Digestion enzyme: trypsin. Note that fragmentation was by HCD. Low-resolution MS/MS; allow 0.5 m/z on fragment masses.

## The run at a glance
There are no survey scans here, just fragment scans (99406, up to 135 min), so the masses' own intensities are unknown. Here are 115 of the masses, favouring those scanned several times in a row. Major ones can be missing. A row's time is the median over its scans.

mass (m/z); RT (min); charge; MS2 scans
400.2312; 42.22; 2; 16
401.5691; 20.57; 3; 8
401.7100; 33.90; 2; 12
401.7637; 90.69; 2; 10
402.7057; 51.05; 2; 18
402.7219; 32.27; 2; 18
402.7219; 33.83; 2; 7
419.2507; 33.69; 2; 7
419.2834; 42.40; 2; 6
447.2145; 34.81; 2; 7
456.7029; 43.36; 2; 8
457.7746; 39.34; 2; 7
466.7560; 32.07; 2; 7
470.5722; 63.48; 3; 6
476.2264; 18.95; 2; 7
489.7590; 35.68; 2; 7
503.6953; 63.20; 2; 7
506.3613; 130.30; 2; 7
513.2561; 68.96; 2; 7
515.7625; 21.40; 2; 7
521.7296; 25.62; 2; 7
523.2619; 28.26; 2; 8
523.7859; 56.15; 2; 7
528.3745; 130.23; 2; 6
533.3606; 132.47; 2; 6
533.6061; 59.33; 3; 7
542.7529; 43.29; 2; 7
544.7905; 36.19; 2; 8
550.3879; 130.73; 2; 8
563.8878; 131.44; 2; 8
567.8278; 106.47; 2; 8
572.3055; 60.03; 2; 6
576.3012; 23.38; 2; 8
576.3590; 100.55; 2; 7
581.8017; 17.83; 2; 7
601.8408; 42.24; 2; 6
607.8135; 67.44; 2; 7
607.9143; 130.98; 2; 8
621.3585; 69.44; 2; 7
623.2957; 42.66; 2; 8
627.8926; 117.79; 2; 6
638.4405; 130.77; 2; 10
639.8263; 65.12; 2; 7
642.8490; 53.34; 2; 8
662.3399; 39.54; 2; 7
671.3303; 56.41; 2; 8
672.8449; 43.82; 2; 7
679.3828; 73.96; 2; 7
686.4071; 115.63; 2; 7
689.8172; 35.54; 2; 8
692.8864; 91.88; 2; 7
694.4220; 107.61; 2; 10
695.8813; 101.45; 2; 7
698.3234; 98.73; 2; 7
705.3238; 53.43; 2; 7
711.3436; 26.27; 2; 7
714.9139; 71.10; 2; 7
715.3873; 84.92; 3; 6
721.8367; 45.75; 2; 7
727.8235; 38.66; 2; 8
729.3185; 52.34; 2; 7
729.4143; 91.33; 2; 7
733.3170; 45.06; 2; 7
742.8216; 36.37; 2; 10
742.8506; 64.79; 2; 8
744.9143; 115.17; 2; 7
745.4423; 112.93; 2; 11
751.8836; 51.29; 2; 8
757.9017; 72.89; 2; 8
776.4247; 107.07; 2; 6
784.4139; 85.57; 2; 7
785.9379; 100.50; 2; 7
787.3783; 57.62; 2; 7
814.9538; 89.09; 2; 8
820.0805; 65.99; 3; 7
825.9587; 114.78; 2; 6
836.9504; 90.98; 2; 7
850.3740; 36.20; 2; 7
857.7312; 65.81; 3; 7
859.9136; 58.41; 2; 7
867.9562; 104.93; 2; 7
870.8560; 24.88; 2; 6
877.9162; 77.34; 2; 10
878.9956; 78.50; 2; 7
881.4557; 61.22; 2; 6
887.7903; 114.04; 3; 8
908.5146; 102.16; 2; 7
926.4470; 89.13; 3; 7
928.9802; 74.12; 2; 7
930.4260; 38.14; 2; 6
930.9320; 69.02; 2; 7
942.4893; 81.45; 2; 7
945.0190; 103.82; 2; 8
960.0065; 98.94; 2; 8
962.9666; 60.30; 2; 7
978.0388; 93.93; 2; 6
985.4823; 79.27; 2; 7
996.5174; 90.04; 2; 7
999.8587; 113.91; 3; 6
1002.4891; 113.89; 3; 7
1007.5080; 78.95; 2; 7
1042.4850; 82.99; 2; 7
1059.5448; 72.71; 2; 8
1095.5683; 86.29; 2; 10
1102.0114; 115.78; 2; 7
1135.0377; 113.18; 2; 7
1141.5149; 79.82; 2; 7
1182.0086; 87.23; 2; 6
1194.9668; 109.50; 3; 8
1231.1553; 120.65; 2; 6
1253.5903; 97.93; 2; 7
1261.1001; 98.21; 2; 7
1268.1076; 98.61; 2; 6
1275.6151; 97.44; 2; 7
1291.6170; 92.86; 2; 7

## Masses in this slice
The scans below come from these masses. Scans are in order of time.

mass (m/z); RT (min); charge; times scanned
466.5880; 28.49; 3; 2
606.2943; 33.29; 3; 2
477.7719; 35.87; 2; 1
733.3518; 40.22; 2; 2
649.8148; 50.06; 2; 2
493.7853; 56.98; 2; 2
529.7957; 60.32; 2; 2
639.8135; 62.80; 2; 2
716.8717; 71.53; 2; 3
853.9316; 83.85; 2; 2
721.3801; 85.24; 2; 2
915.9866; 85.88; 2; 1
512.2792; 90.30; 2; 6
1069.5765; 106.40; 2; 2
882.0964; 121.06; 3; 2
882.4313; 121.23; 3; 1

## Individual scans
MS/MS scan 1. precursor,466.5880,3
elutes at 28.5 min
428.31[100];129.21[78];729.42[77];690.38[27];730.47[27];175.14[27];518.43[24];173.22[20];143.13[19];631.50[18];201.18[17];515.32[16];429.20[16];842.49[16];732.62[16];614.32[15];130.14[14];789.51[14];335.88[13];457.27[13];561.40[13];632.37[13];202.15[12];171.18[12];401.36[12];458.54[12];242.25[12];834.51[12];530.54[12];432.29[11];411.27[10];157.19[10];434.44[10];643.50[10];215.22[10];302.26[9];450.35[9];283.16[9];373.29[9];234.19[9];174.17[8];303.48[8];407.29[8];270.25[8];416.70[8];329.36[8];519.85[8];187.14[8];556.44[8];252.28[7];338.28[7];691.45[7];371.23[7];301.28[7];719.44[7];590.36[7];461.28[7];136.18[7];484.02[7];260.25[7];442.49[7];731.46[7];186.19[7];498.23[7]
Interpreted peaks: 175.14 (y1 +R); 428.31 (y4 +PGV); 556.44 (y5 +K); 442.49 (y8^2 +VDL); 329.36 (b3 +RGD); 515.32 (b5 +EG); 614.32 (b6 +V); 729.42 (b7 +D); 842.49 (b8 +L); 157.19 (y1-18); 411.27 (y4-17); 498.23 (b5-17); 129.21 (a1); 186.19 (a2); 301.28 (a3); 429.20 (y4 M+1); 730.47 (b7 M+1)
Top hit: RGDEGVDLKPGVR
Estimated probability: 0.99
Alternatives: none

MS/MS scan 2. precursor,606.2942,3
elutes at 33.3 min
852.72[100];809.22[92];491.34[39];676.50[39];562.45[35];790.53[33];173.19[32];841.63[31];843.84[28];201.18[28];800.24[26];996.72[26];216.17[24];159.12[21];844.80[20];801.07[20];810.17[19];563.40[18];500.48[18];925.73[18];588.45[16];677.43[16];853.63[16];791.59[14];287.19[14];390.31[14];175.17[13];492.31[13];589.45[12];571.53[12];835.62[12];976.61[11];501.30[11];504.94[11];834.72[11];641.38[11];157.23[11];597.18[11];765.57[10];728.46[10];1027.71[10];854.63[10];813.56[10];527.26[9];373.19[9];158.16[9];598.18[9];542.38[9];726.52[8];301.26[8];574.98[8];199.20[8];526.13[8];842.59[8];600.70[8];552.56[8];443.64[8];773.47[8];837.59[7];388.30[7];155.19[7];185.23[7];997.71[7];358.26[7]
Interpreted peaks: 175.17 (y1 +R); 390.31 (y3 +QS); 491.34 (y4 +T); 562.45 (y5 +A); 676.50 (y6 +N); 790.53 (y7 +N); 976.61 (y8 +W); 765.57 (y13^2); 809.22 (y14^2 +S); 852.72 (y15^2 +S); 201.18 (b2 +LS); 841.63 (b8); 1027.71 (b9 +W); 571.53 (b10^2 +N); 157.23 (y1-18); 773.47 (y7-17); 173.19 (a2); 600.70 (prec-18^3); 159.12 (W immonium); 492.31 (y4 M+1); 677.43 (y6 M+1); 791.59 (y7 M+1); 842.59 (b8 M+1)
Top hit: LSSGRPNEWNNATQSR
Estimated probability: 0.99
Alternatives: none

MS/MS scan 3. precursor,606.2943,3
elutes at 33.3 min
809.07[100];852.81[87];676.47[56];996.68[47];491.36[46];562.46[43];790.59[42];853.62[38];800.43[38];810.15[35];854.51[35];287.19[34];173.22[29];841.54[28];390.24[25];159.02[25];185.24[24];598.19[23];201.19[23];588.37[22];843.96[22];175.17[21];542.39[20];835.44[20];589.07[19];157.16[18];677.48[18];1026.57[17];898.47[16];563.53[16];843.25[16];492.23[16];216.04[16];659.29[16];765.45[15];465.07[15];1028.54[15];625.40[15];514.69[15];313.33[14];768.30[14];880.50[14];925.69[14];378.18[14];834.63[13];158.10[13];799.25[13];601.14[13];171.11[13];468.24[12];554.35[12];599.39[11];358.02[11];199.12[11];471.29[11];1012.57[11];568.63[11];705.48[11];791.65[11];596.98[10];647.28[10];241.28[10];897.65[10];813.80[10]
Same precursor as scan 2 and at about the same time. The peaks in common include scan 2's y3, y4, y5, y6, y7, y13^2, y14^2 and y15^2.
Interpreted peaks: 175.17 (y1 +R); 390.24 (y3 +QS); 491.36 (y4 +T); 562.46 (y5 +A); 676.47 (y6 +N); 790.59 (y7 +N); 765.45 (y13^2); 809.07 (y14^2 +S); 852.81 (y15^2 +S); 201.19 (b2 +LS); 841.54 (b8); 514.69 (b9^2 +W); 157.16 (y1-18); 705.48 (b13-18^2); 173.22 (a2); 492.23 (y4 M+1); 563.53 (y5 M+1); 677.48 (y6 M+1); 791.65 (y7 M+1)
Top hit: LSSGRPNEWNNATQSR
Estimated probability: 0.99
Alternatives: none

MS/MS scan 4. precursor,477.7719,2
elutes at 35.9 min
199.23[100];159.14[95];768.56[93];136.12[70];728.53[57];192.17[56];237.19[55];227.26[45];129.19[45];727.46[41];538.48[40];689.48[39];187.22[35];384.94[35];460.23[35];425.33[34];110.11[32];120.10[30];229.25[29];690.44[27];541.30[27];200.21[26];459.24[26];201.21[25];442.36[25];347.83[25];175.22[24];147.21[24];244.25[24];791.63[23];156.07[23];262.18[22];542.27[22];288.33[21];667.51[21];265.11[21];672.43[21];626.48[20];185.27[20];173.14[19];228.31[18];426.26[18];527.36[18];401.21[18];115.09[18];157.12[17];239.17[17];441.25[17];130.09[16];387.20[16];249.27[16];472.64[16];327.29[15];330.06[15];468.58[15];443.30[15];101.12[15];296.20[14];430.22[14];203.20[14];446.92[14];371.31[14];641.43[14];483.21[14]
Interpreted peaks: 175.22 (y1 +R); 425.33 (y3 +HL); 538.48 (y4 +L); 768.56 (y6 +TE); 384.94 (y6^2); 187.22 (b2 +SV); 159.14 (a2); 288.33 (y2 or b3); 667.51 (y5 or b6); 110.11 (H immonium)
Top hit: SVTELHLR
Estimated probability: 0.99
Alternatives: none

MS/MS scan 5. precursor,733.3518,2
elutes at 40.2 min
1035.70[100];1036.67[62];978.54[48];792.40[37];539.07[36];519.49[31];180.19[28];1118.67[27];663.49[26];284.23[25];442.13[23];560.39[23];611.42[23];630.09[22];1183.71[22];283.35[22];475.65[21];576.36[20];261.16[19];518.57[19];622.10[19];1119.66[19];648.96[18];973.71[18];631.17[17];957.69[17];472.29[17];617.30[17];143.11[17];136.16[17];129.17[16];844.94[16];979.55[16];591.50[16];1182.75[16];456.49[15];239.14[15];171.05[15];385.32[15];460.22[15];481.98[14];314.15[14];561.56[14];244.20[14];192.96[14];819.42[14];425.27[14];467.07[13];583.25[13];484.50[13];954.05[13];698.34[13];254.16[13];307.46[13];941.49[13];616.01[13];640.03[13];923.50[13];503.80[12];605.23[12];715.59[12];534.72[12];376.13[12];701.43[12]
Interpreted peaks: 519.49 (y5); 576.36 (y6 +G); 663.49 (y7 +S); 792.40 (y8 +E); 978.54 (y10 +GE); 1035.70 (y11 +G); 518.57 (y11^2); 1182.75 (y12 +M[Oxidation]); 171.05 (b2 +AV); 284.23 (b3 +L); 244.20 (y2-18); 143.11 (a2); 979.55 (y10 M+1); 1036.67 (y11 M+1)
Top hit: AVLM[Oxidation]GGEESGGLSSR
Estimated probability: 0.99
Alternatives: none

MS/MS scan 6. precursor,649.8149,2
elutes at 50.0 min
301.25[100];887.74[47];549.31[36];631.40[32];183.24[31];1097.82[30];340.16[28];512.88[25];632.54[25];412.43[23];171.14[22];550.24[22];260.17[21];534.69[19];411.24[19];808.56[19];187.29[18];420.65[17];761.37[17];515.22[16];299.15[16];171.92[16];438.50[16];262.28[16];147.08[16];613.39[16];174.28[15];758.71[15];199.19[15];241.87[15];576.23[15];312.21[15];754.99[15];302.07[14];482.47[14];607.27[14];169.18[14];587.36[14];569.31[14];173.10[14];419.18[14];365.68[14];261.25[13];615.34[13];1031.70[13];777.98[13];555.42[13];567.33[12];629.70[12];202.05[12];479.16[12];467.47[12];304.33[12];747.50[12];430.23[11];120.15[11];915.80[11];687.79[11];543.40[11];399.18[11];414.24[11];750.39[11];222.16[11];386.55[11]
Interpreted peaks: 147.08 (y1 +K); 301.25 (y3 +PG); 414.24 (y4 +L); 887.74 (y8); 1097.82 (y10 +PL); 549.31 (y10^2); 202.05 (b2 +SN); 299.15 (b3 +P); 412.43 (b4 +L); 187.29 (y2-17); 174.28 (a2)
Top hit: SNPLENDDLPGK
Estimated probability: 0.99
Alternatives: none

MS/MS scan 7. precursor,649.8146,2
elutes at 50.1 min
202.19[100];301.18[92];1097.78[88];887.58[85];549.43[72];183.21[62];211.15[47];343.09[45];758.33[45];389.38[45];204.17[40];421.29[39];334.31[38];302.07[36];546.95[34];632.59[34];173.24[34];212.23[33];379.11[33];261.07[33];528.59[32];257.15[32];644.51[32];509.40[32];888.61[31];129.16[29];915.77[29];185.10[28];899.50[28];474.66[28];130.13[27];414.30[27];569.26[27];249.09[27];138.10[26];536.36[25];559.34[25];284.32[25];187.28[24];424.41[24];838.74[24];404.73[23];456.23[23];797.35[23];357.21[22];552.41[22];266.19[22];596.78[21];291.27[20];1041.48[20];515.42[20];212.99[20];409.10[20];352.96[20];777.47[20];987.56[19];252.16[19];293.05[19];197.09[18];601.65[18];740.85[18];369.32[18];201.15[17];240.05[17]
Same precursor as scan 6 and at about the same time. The peaks in common include scan 6's b2, y3, y4, y8, y10 and y10^2.
Interpreted peaks: 204.17 (y2 +GK); 301.18 (y3 +P); 414.30 (y4 +L); 644.51 (y6 +DD); 758.33 (y7 +N); 887.58 (y8 +E); 1097.78 (y10 +PL); 549.43 (y10^2); 202.19 (b2 +SN); 129.16 (y1-18); 187.28 (y2-17); 284.32 (y3-17); 185.10 (b2-17); 888.61 (y8 M+1)
Top hit: SNPLENDDLPGK
Estimated probability: 0.99
Alternatives: none

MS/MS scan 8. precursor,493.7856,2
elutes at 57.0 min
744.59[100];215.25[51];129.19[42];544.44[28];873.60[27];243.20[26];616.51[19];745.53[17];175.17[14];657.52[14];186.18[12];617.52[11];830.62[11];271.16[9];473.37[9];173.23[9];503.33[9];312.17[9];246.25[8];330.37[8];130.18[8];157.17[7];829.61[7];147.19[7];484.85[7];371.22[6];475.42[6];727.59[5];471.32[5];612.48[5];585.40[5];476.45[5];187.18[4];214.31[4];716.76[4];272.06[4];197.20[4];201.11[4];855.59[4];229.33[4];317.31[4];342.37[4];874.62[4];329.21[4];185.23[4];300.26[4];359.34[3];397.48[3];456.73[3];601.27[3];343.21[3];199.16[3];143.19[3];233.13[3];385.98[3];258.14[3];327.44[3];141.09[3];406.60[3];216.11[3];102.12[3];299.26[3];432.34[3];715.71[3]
Interpreted peaks: 175.17 (y1 +R); 246.25 (y2 +A); 359.34 (y3 +L); 473.37 (y4 +N); 544.44 (y5 +A); 657.52 (y6 +L); 744.59 (y7 +S); 873.60 (y8 +E); 243.20 (b2 +IE); 330.37 (b3 +S); 157.17 (y1-18); 342.37 (y3-17); 727.59 (y7-17); 855.59 (y8-18); 312.17 (b3-18); 215.25 (a2); 745.53 (y7 M+1); 874.62 (y8 M+1)
Top hit: IESLANLAR
Estimated probability: 0.99
Alternatives: none

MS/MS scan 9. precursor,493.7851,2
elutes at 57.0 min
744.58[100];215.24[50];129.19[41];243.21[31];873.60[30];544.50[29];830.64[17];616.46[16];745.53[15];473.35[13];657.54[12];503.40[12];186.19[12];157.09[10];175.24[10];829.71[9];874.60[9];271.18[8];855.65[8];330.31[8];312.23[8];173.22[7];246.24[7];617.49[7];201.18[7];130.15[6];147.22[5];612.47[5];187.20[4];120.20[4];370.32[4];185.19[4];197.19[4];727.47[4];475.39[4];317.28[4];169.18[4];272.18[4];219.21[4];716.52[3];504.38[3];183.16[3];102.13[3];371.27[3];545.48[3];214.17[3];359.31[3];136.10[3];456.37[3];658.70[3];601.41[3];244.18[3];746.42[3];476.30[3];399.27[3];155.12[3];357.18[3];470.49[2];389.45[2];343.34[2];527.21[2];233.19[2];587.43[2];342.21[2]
Same precursor as scan 8 and at about the same time. Recurring here: that scan's y1, y2, y3, y4, y5, y6, y7 and y8.
Interpreted peaks: 175.24 (y1 +R); 246.24 (y2 +A); 359.31 (y3 +L); 473.35 (y4 +N); 544.50 (y5 +A); 657.54 (y6 +L); 744.58 (y7 +S); 873.60 (y8 +E); 243.21 (b2 +IE); 330.31 (b3 +S); 456.37 (y4-17); 727.47 (y7-17); 855.65 (y8-18); 312.23 (b3-18); 215.24 (a2); 545.48 (y5 M+1); 658.70 (y6 M+1); 745.53 (y7 M+1); 874.60 (y8 M+1)
Top hit: IESLANLAR
Estimated probability: 0.99
Alternatives: none

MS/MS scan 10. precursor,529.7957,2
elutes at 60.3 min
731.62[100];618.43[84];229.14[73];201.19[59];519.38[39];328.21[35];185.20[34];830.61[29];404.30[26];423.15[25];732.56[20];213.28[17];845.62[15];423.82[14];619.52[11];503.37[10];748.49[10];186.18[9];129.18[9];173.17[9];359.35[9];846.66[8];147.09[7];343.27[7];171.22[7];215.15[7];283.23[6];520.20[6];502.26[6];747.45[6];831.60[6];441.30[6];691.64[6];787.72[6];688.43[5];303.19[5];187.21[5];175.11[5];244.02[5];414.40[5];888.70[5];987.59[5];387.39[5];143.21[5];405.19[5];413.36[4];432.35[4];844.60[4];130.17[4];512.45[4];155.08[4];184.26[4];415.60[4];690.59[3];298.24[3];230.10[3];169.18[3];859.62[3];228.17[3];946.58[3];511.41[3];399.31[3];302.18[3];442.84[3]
Interpreted peaks: 175.11 (y1 +R); 303.19 (y3 +AG); 404.30 (y4 +T); 519.38 (y5 +D); 618.43 (y6 +V); 731.62 (y7 +I); 830.61 (y8 +V); 229.14 (b2 +DL); 328.21 (b3 +V); 441.30 (b4 +I); 215.15 (y2-17); 387.39 (y4-17); 502.26 (y5-17); 201.19 (a2); 413.36 (a4); 512.45 (a5); 405.19 (y4 M+1); 520.20 (y5 M+1); 619.52 (y6 M+1); 732.56 (y7 M+1); 831.60 (y8 M+1)
Top hit: DLVIVDTAGR
Estimated probability: 0.99
Alternatives: none

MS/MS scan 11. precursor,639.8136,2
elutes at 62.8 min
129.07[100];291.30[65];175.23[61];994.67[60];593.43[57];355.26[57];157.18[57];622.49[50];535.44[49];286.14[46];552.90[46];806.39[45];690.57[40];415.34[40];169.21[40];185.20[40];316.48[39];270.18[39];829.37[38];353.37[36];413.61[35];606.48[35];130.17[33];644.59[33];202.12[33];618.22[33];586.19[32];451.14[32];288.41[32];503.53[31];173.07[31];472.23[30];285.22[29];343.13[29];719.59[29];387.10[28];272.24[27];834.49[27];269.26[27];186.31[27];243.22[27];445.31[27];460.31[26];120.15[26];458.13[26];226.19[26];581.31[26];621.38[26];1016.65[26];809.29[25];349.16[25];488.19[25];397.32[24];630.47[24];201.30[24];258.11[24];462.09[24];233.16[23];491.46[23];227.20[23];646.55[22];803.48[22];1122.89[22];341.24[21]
Interpreted peaks: 291.30 (y3 +GSK); 535.44 (y5 +MI); 606.48 (y6 +A); 719.59 (y7 +L); 834.49 (y8 +D); 994.67 (y9 +C[Carbamidomethyl]); 157.18 (b2 +GV); 285.22 (b3 +Q); 445.31 (b4 +C[Carbamidomethyl])
Top hit: GVQC[Carbamidomethyl]DLAMIGSK
Estimated probability: 0.95
Alternatives: none

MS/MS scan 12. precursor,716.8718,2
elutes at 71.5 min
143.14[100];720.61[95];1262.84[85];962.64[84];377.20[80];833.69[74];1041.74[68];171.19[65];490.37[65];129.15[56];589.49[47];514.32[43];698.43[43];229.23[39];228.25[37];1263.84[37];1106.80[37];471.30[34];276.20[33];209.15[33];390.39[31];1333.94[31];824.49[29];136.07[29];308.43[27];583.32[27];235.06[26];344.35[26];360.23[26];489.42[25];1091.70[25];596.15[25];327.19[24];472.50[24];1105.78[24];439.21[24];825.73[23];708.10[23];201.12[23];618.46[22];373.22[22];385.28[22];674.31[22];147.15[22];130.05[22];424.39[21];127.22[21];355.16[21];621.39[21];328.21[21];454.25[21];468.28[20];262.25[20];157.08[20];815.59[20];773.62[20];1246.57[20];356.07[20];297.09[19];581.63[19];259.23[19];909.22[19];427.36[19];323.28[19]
Interpreted peaks: 147.15 (y1 +K); 276.20 (y2 +E); 377.20 (y3 +T); 490.37 (y4 +L); 589.49 (y5 +V); 720.61 (y6 +M); 833.69 (y7 +L); 962.64 (y8 +E); 1091.70 (y9 +E); 1262.84 (y11 +GN); 1333.94 (y12 +A); 171.19 (b2 +VA); 228.25 (b3 +G); 471.30 (b5 +NE); 129.15 (y1-18); 259.23 (y2-17); 815.59 (y7-18); 454.25 (b5-17); 583.32 (b6-17); 143.14 (a2); 708.10 (prec-18^2); 1263.84 (y11 M+1)
Top hit: VAGNEELMVLTEK
Estimated probability: 0.99
Alternatives: none

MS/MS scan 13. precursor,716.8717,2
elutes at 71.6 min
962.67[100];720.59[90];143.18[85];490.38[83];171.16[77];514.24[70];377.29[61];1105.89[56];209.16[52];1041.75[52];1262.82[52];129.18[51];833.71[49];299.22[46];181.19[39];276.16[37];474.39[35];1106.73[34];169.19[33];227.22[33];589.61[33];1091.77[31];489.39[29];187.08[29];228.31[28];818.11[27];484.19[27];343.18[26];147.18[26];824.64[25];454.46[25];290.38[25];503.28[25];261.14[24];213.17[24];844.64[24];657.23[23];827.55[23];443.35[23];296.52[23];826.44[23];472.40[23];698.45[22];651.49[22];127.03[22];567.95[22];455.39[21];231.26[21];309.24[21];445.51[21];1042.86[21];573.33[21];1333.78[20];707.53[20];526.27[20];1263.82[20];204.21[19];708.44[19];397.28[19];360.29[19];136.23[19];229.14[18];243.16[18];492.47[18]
Same precursor as scan 12 and at about the same time. The peaks in common include that scan's y4, y5, y6, y7, y8, y9, y11 and y12.
Interpreted peaks: 147.18 (y1 +K); 276.16 (y2 +E); 377.29 (y3 +T); 490.38 (y4 +L); 589.61 (y5 +V); 720.59 (y6 +M); 833.71 (y7 +L); 962.67 (y8 +E); 1091.77 (y9 +E); 1262.82 (y11 +GN); 1333.78 (y12 +A); 171.16 (b2 +VA); 844.64 (b8); 129.18 (y1-18); 360.29 (y3-17); 472.40 (y4-18); 454.46 (b5-17); 826.44 (b8-18); 827.55 (b8-17); 143.18 (a2); 443.35 (a5); 1263.82 (y11 M+1)
Top hit: VAGNEELMVLTEK
Estimated probability: 0.99
Alternatives: none

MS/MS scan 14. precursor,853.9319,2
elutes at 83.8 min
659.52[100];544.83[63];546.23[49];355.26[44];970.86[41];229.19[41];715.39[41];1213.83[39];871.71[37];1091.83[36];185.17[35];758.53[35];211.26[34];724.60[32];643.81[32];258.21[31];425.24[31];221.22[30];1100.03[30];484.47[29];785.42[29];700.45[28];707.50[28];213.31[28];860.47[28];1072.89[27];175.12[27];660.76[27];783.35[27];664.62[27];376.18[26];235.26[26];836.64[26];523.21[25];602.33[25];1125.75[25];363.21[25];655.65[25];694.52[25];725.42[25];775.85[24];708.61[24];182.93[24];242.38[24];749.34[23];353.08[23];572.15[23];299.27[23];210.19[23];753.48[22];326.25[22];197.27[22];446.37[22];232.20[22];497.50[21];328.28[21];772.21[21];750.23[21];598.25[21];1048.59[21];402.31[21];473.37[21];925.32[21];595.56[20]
Interpreted peaks: 175.12 (y1 +R); 546.23 (y5); 659.52 (y6 +L); 758.53 (y7 +V); 871.71 (y8 +L); 970.86 (y9 +V); 1213.83 (y11 +NE); 235.26 (b2 +M[Oxidation]S); 363.21 (b4 +GA); 1048.59 (b10)
Top hit: M[Oxidation]SGAMNEVLVLGNVTR
Estimated probability: 0.80
Alternatives: MSGAM[Oxidation]NEVLVLGNVTR - 0.15

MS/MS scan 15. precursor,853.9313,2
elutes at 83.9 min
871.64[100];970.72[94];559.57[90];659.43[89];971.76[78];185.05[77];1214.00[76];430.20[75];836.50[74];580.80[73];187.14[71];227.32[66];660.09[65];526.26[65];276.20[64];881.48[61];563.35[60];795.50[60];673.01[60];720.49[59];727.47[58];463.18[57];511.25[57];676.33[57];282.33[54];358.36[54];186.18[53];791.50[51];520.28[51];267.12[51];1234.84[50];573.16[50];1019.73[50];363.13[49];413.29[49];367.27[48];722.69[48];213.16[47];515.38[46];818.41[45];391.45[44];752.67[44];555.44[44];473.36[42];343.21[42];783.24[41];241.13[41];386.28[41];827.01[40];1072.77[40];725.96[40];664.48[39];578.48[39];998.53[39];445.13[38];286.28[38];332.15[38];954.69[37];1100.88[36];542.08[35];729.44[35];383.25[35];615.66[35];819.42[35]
Interpreted peaks: 276.20 (y2 +TR); 659.43 (y6); 871.64 (y8 +LV); 970.72 (y9 +V); 1214.00 (y11 +NE); 673.01 (y12^2 +M); 363.13 (b4); 836.50 (b8)
Top hit: M[Oxidation]SGAMNEVLVLGNVTR
Estimated probability: 0.60
Alternatives: MSGAM[Oxidation]NEVLVLGNVTR - 0.30

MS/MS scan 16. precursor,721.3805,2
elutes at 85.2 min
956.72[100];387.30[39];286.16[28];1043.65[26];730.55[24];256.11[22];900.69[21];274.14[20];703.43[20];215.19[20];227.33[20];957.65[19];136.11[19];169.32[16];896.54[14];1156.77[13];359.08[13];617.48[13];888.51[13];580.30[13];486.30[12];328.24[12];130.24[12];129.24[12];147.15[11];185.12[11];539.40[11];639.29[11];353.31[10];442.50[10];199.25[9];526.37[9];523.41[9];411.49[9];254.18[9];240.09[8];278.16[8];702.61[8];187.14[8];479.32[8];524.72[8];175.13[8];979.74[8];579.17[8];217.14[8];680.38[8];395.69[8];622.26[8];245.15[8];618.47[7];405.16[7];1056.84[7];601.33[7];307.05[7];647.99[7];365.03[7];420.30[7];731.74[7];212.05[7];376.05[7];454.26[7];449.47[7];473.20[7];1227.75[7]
Interpreted peaks: 147.15 (y1 +K); 617.48 (y6); 730.55 (y7 +L); 956.72 (y9 +PE); 274.14 (b3 +DSA); 387.30 (b4 +L); 486.30 (b5 +V); 896.54 (b9); 129.24 (y1-18); 130.24 (y1-17); 187.14 (y2-17); 185.12 (b2-18); 256.11 (b3-18); 175.13 (a2); 731.74 (y7 M+1); 957.65 (y9 M+1)
Top hit: DSALVPELADNLGK
Estimated probability: 0.99
Alternatives: none

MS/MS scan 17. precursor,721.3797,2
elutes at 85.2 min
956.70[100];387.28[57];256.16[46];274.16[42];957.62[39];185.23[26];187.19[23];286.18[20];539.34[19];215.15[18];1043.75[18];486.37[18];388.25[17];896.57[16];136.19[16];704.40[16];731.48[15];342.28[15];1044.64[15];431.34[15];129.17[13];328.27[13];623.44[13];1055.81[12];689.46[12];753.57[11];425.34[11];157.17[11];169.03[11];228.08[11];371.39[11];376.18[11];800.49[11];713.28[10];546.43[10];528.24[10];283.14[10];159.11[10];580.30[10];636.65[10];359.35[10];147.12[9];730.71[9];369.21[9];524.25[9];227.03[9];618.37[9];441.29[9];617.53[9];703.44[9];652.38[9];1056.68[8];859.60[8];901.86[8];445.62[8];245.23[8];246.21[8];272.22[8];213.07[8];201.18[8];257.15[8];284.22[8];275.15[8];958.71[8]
The same precursor as scan 16 and at about the same time. The peaks in common include scan 16's b3, b4, b5, b9, y1, y6 and y9.
Interpreted peaks: 147.12 (y1 +K); 431.34 (y4 +NLG); 546.43 (y5 +D); 617.53 (y6 +A); 859.60 (y8 +EL); 956.70 (y9 +P); 1055.81 (y10 +V); 274.16 (b3 +DSA); 387.28 (b4 +L); 486.37 (b5 +V); 896.57 (b9); 129.17 (y1-18); 187.19 (y2-17); 185.23 (b2-18); 256.16 (b3-18); 369.21 (b4-18); 246.21 (a3); 359.35 (a4); 388.25 (b4 M+1); 957.62 (y9 M+1); 1056.68 (y10 M+1)
Top hit: DSALVPELADNLGK
Estimated probability: 0.99
Alternatives: none

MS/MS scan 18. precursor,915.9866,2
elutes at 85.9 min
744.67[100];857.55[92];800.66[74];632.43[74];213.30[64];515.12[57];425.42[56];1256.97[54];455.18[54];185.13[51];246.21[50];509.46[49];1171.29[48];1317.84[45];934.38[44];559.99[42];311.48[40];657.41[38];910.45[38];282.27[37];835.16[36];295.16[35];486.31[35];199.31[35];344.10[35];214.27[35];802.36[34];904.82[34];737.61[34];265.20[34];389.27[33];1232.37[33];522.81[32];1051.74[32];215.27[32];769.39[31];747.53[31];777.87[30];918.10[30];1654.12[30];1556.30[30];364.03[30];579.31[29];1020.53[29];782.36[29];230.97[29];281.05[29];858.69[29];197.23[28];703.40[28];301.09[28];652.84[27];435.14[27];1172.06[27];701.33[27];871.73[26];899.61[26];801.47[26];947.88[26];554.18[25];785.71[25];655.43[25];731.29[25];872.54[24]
Interpreted peaks: 632.43 (y5); 703.40 (y6 +A); 800.66 (y7 +P); 857.55 (y8 +G); 1317.84 (y12); 213.30 (b2 +VI); 747.53 (b7); 185.13 (a2); 801.47 (y7 M+1); 858.69 (y8 M+1)
Top hit: VIANDFSLIGPAQVEEK isolated at M+1
Estimated probability: 0.80
Alternatives: none

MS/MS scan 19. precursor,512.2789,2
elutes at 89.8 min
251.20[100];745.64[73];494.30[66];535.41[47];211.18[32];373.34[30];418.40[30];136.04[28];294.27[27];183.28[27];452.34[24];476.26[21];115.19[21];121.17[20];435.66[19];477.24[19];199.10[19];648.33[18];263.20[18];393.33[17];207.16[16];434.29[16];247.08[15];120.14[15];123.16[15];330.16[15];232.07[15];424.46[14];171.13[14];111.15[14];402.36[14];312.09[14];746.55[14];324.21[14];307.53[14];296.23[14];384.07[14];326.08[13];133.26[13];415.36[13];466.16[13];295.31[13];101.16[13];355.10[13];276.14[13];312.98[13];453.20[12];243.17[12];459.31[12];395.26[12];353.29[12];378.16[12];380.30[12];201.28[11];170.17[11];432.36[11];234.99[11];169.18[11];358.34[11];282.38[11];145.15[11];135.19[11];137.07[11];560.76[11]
Interpreted peaks: 294.27 (y2 +FK); 393.33 (y3 +V); 535.41 (y5 +AA); 745.64 (y7 +PL); 373.34 (y7^2); 251.20 (a2); 120.14 (F immonium); 746.55 (y7 M+1)
Top hit: DYPLAAVFK
Estimated probability: 0.95
Alternatives: none

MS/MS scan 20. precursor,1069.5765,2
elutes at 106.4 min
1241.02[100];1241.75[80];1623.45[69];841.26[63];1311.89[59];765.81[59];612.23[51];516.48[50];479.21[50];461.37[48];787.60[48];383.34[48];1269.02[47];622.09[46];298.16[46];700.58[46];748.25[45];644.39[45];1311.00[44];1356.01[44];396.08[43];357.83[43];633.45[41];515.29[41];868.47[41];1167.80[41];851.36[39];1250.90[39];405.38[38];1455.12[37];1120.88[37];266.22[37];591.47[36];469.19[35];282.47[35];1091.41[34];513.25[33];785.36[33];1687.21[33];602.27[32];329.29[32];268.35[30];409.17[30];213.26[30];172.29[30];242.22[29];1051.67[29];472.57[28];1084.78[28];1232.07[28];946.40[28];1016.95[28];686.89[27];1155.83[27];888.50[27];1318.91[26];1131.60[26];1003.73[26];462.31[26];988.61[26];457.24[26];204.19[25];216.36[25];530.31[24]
Interpreted peaks: 461.37 (y5); 888.50 (y9); 1241.02 (y13); 1455.12 (y15 +TL); 516.48 (b5); 785.36 (b8 +PAT); 1250.90 (b13); 268.35 (b3-18)
Top hit: GDLETPATLPALALQSVSGAAR
Estimated probability: 0.90
Alternatives: none

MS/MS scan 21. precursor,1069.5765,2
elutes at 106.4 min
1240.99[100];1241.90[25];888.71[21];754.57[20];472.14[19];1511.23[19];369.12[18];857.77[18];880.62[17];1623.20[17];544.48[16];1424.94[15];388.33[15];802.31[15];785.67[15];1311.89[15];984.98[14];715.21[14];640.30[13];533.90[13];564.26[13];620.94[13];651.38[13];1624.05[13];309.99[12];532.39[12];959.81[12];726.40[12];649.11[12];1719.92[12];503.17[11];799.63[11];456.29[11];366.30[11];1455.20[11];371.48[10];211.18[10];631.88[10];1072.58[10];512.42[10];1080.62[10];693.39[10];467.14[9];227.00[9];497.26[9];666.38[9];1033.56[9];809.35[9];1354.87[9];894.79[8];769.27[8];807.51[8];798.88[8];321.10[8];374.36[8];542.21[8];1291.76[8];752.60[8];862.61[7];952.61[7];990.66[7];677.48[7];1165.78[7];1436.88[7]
The same precursor as scan 20 and at about the same time. The peaks in common include that scan's b8, y9, y13 and y15.
Interpreted peaks: 374.36 (y4); 888.71 (y9); 959.81 (y10 +A); 1240.99 (y13 +PAL); 677.48 (y14^2 +L); 1455.20 (y15 +T); 1623.20 (y17 +PA); 862.61 (y18^2 +T); 785.67 (b8); 1436.88 (y15-18); 666.38 (b7-18); 880.62 (b9-18); 1241.90 (y13 M+1); 1624.05 (y17 M+1)
Top hit: GDLETPATLPALALQSVSGAAR
Estimated probability: 0.90
Alternatives: none

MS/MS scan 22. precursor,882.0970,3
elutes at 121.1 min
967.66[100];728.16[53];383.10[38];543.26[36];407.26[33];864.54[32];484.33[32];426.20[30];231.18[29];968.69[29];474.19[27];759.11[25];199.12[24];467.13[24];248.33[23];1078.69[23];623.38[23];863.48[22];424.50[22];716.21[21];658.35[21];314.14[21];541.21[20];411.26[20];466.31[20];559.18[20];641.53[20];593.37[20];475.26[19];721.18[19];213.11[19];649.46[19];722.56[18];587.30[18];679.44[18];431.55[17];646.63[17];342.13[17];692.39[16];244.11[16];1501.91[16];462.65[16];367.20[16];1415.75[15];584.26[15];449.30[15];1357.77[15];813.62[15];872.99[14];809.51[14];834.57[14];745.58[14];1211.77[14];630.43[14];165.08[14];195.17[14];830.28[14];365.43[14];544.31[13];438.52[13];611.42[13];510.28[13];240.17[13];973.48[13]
Interpreted peaks: 248.33 (y2 +TK); 466.31 (y4 +FA); 813.62 (y7 +SFI); 407.26 (y7^2); 967.66 (y9 +PG); 484.33 (y9^2); 1357.77 (y12 +FDQ); 679.44 (y12^2); 1501.91 (y14 +SG); 231.18 (b2 +DD); 474.19 (b4 +EN); 587.30 (b5 +I); 658.35 (b6 +A); 449.30 (y4-17); 1078.69 (y10-17); 213.11 (b2-18); 342.13 (b3-18); 968.69 (y9 M+1)
Top hit: DDENIASVLSVSGFDQPGSFIFATK
Estimated probability: 0.90
Alternatives: none

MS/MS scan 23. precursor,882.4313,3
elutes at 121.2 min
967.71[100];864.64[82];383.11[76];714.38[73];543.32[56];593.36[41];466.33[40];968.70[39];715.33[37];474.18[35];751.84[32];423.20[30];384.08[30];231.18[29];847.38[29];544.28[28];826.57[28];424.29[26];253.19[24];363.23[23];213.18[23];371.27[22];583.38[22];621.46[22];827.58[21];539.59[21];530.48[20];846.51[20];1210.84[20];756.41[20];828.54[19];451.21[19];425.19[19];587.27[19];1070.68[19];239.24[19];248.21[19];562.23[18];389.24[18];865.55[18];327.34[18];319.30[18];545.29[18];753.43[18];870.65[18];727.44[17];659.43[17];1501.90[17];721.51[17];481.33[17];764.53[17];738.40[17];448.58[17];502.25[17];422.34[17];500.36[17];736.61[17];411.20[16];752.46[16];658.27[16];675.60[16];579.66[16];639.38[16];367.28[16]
Interpreted peaks: 248.21 (y2 +TK); 319.30 (y3 +A); 466.33 (y4 +F); 579.66 (y5 +I); 870.65 (y8 +GSF); 967.71 (y9 +P); 1210.84 (y11 +DQ); 1501.90 (y14 +SGF); 751.84 (y14^2); 231.18 (b2 +DD); 474.18 (b4 +EN); 587.27 (b5 +I); 658.27 (b6 +A); 213.18 (b2-18); 727.44 (b7-18); 968.70 (y9 M+1)
Top hit: DDENIASVLSVSGFDQPGSFIFATK isolated at M+1
Estimated probability: 0.99
Alternatives: none

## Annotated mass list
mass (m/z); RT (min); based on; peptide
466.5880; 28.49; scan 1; RGDEGVDLKPGVR
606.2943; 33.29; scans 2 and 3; LSSGRPNEWNNATQSR
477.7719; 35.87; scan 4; SVTELHLR
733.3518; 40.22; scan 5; AVLM[Oxidation]GGEESGGLSSR
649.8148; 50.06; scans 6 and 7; SNPLENDDLPGK
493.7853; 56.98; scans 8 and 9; IESLANLAR
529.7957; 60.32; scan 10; DLVIVDTAGR
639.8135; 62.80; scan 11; GVQC[Carbamidomethyl]DLAMIGSK
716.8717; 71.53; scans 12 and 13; VAGNEELMVLTEK
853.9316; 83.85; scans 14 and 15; M[Oxidation]SGAMNEVLVLGNVTR (site uncertain)
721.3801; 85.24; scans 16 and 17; DSALVPELADNLGK
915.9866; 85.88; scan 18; VIANDFSLIGPAQVEEK isolated at M+1 (uncertain)
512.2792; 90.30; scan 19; DYPLAAVFK
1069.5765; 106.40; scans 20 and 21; GDLETPATLPALALQSVSGAAR
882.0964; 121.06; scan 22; DDENIASVLSVSGFDQPGSFIFATK
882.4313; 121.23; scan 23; DDENIASVLSVSGFDQPGSFIFATK isolated at M+1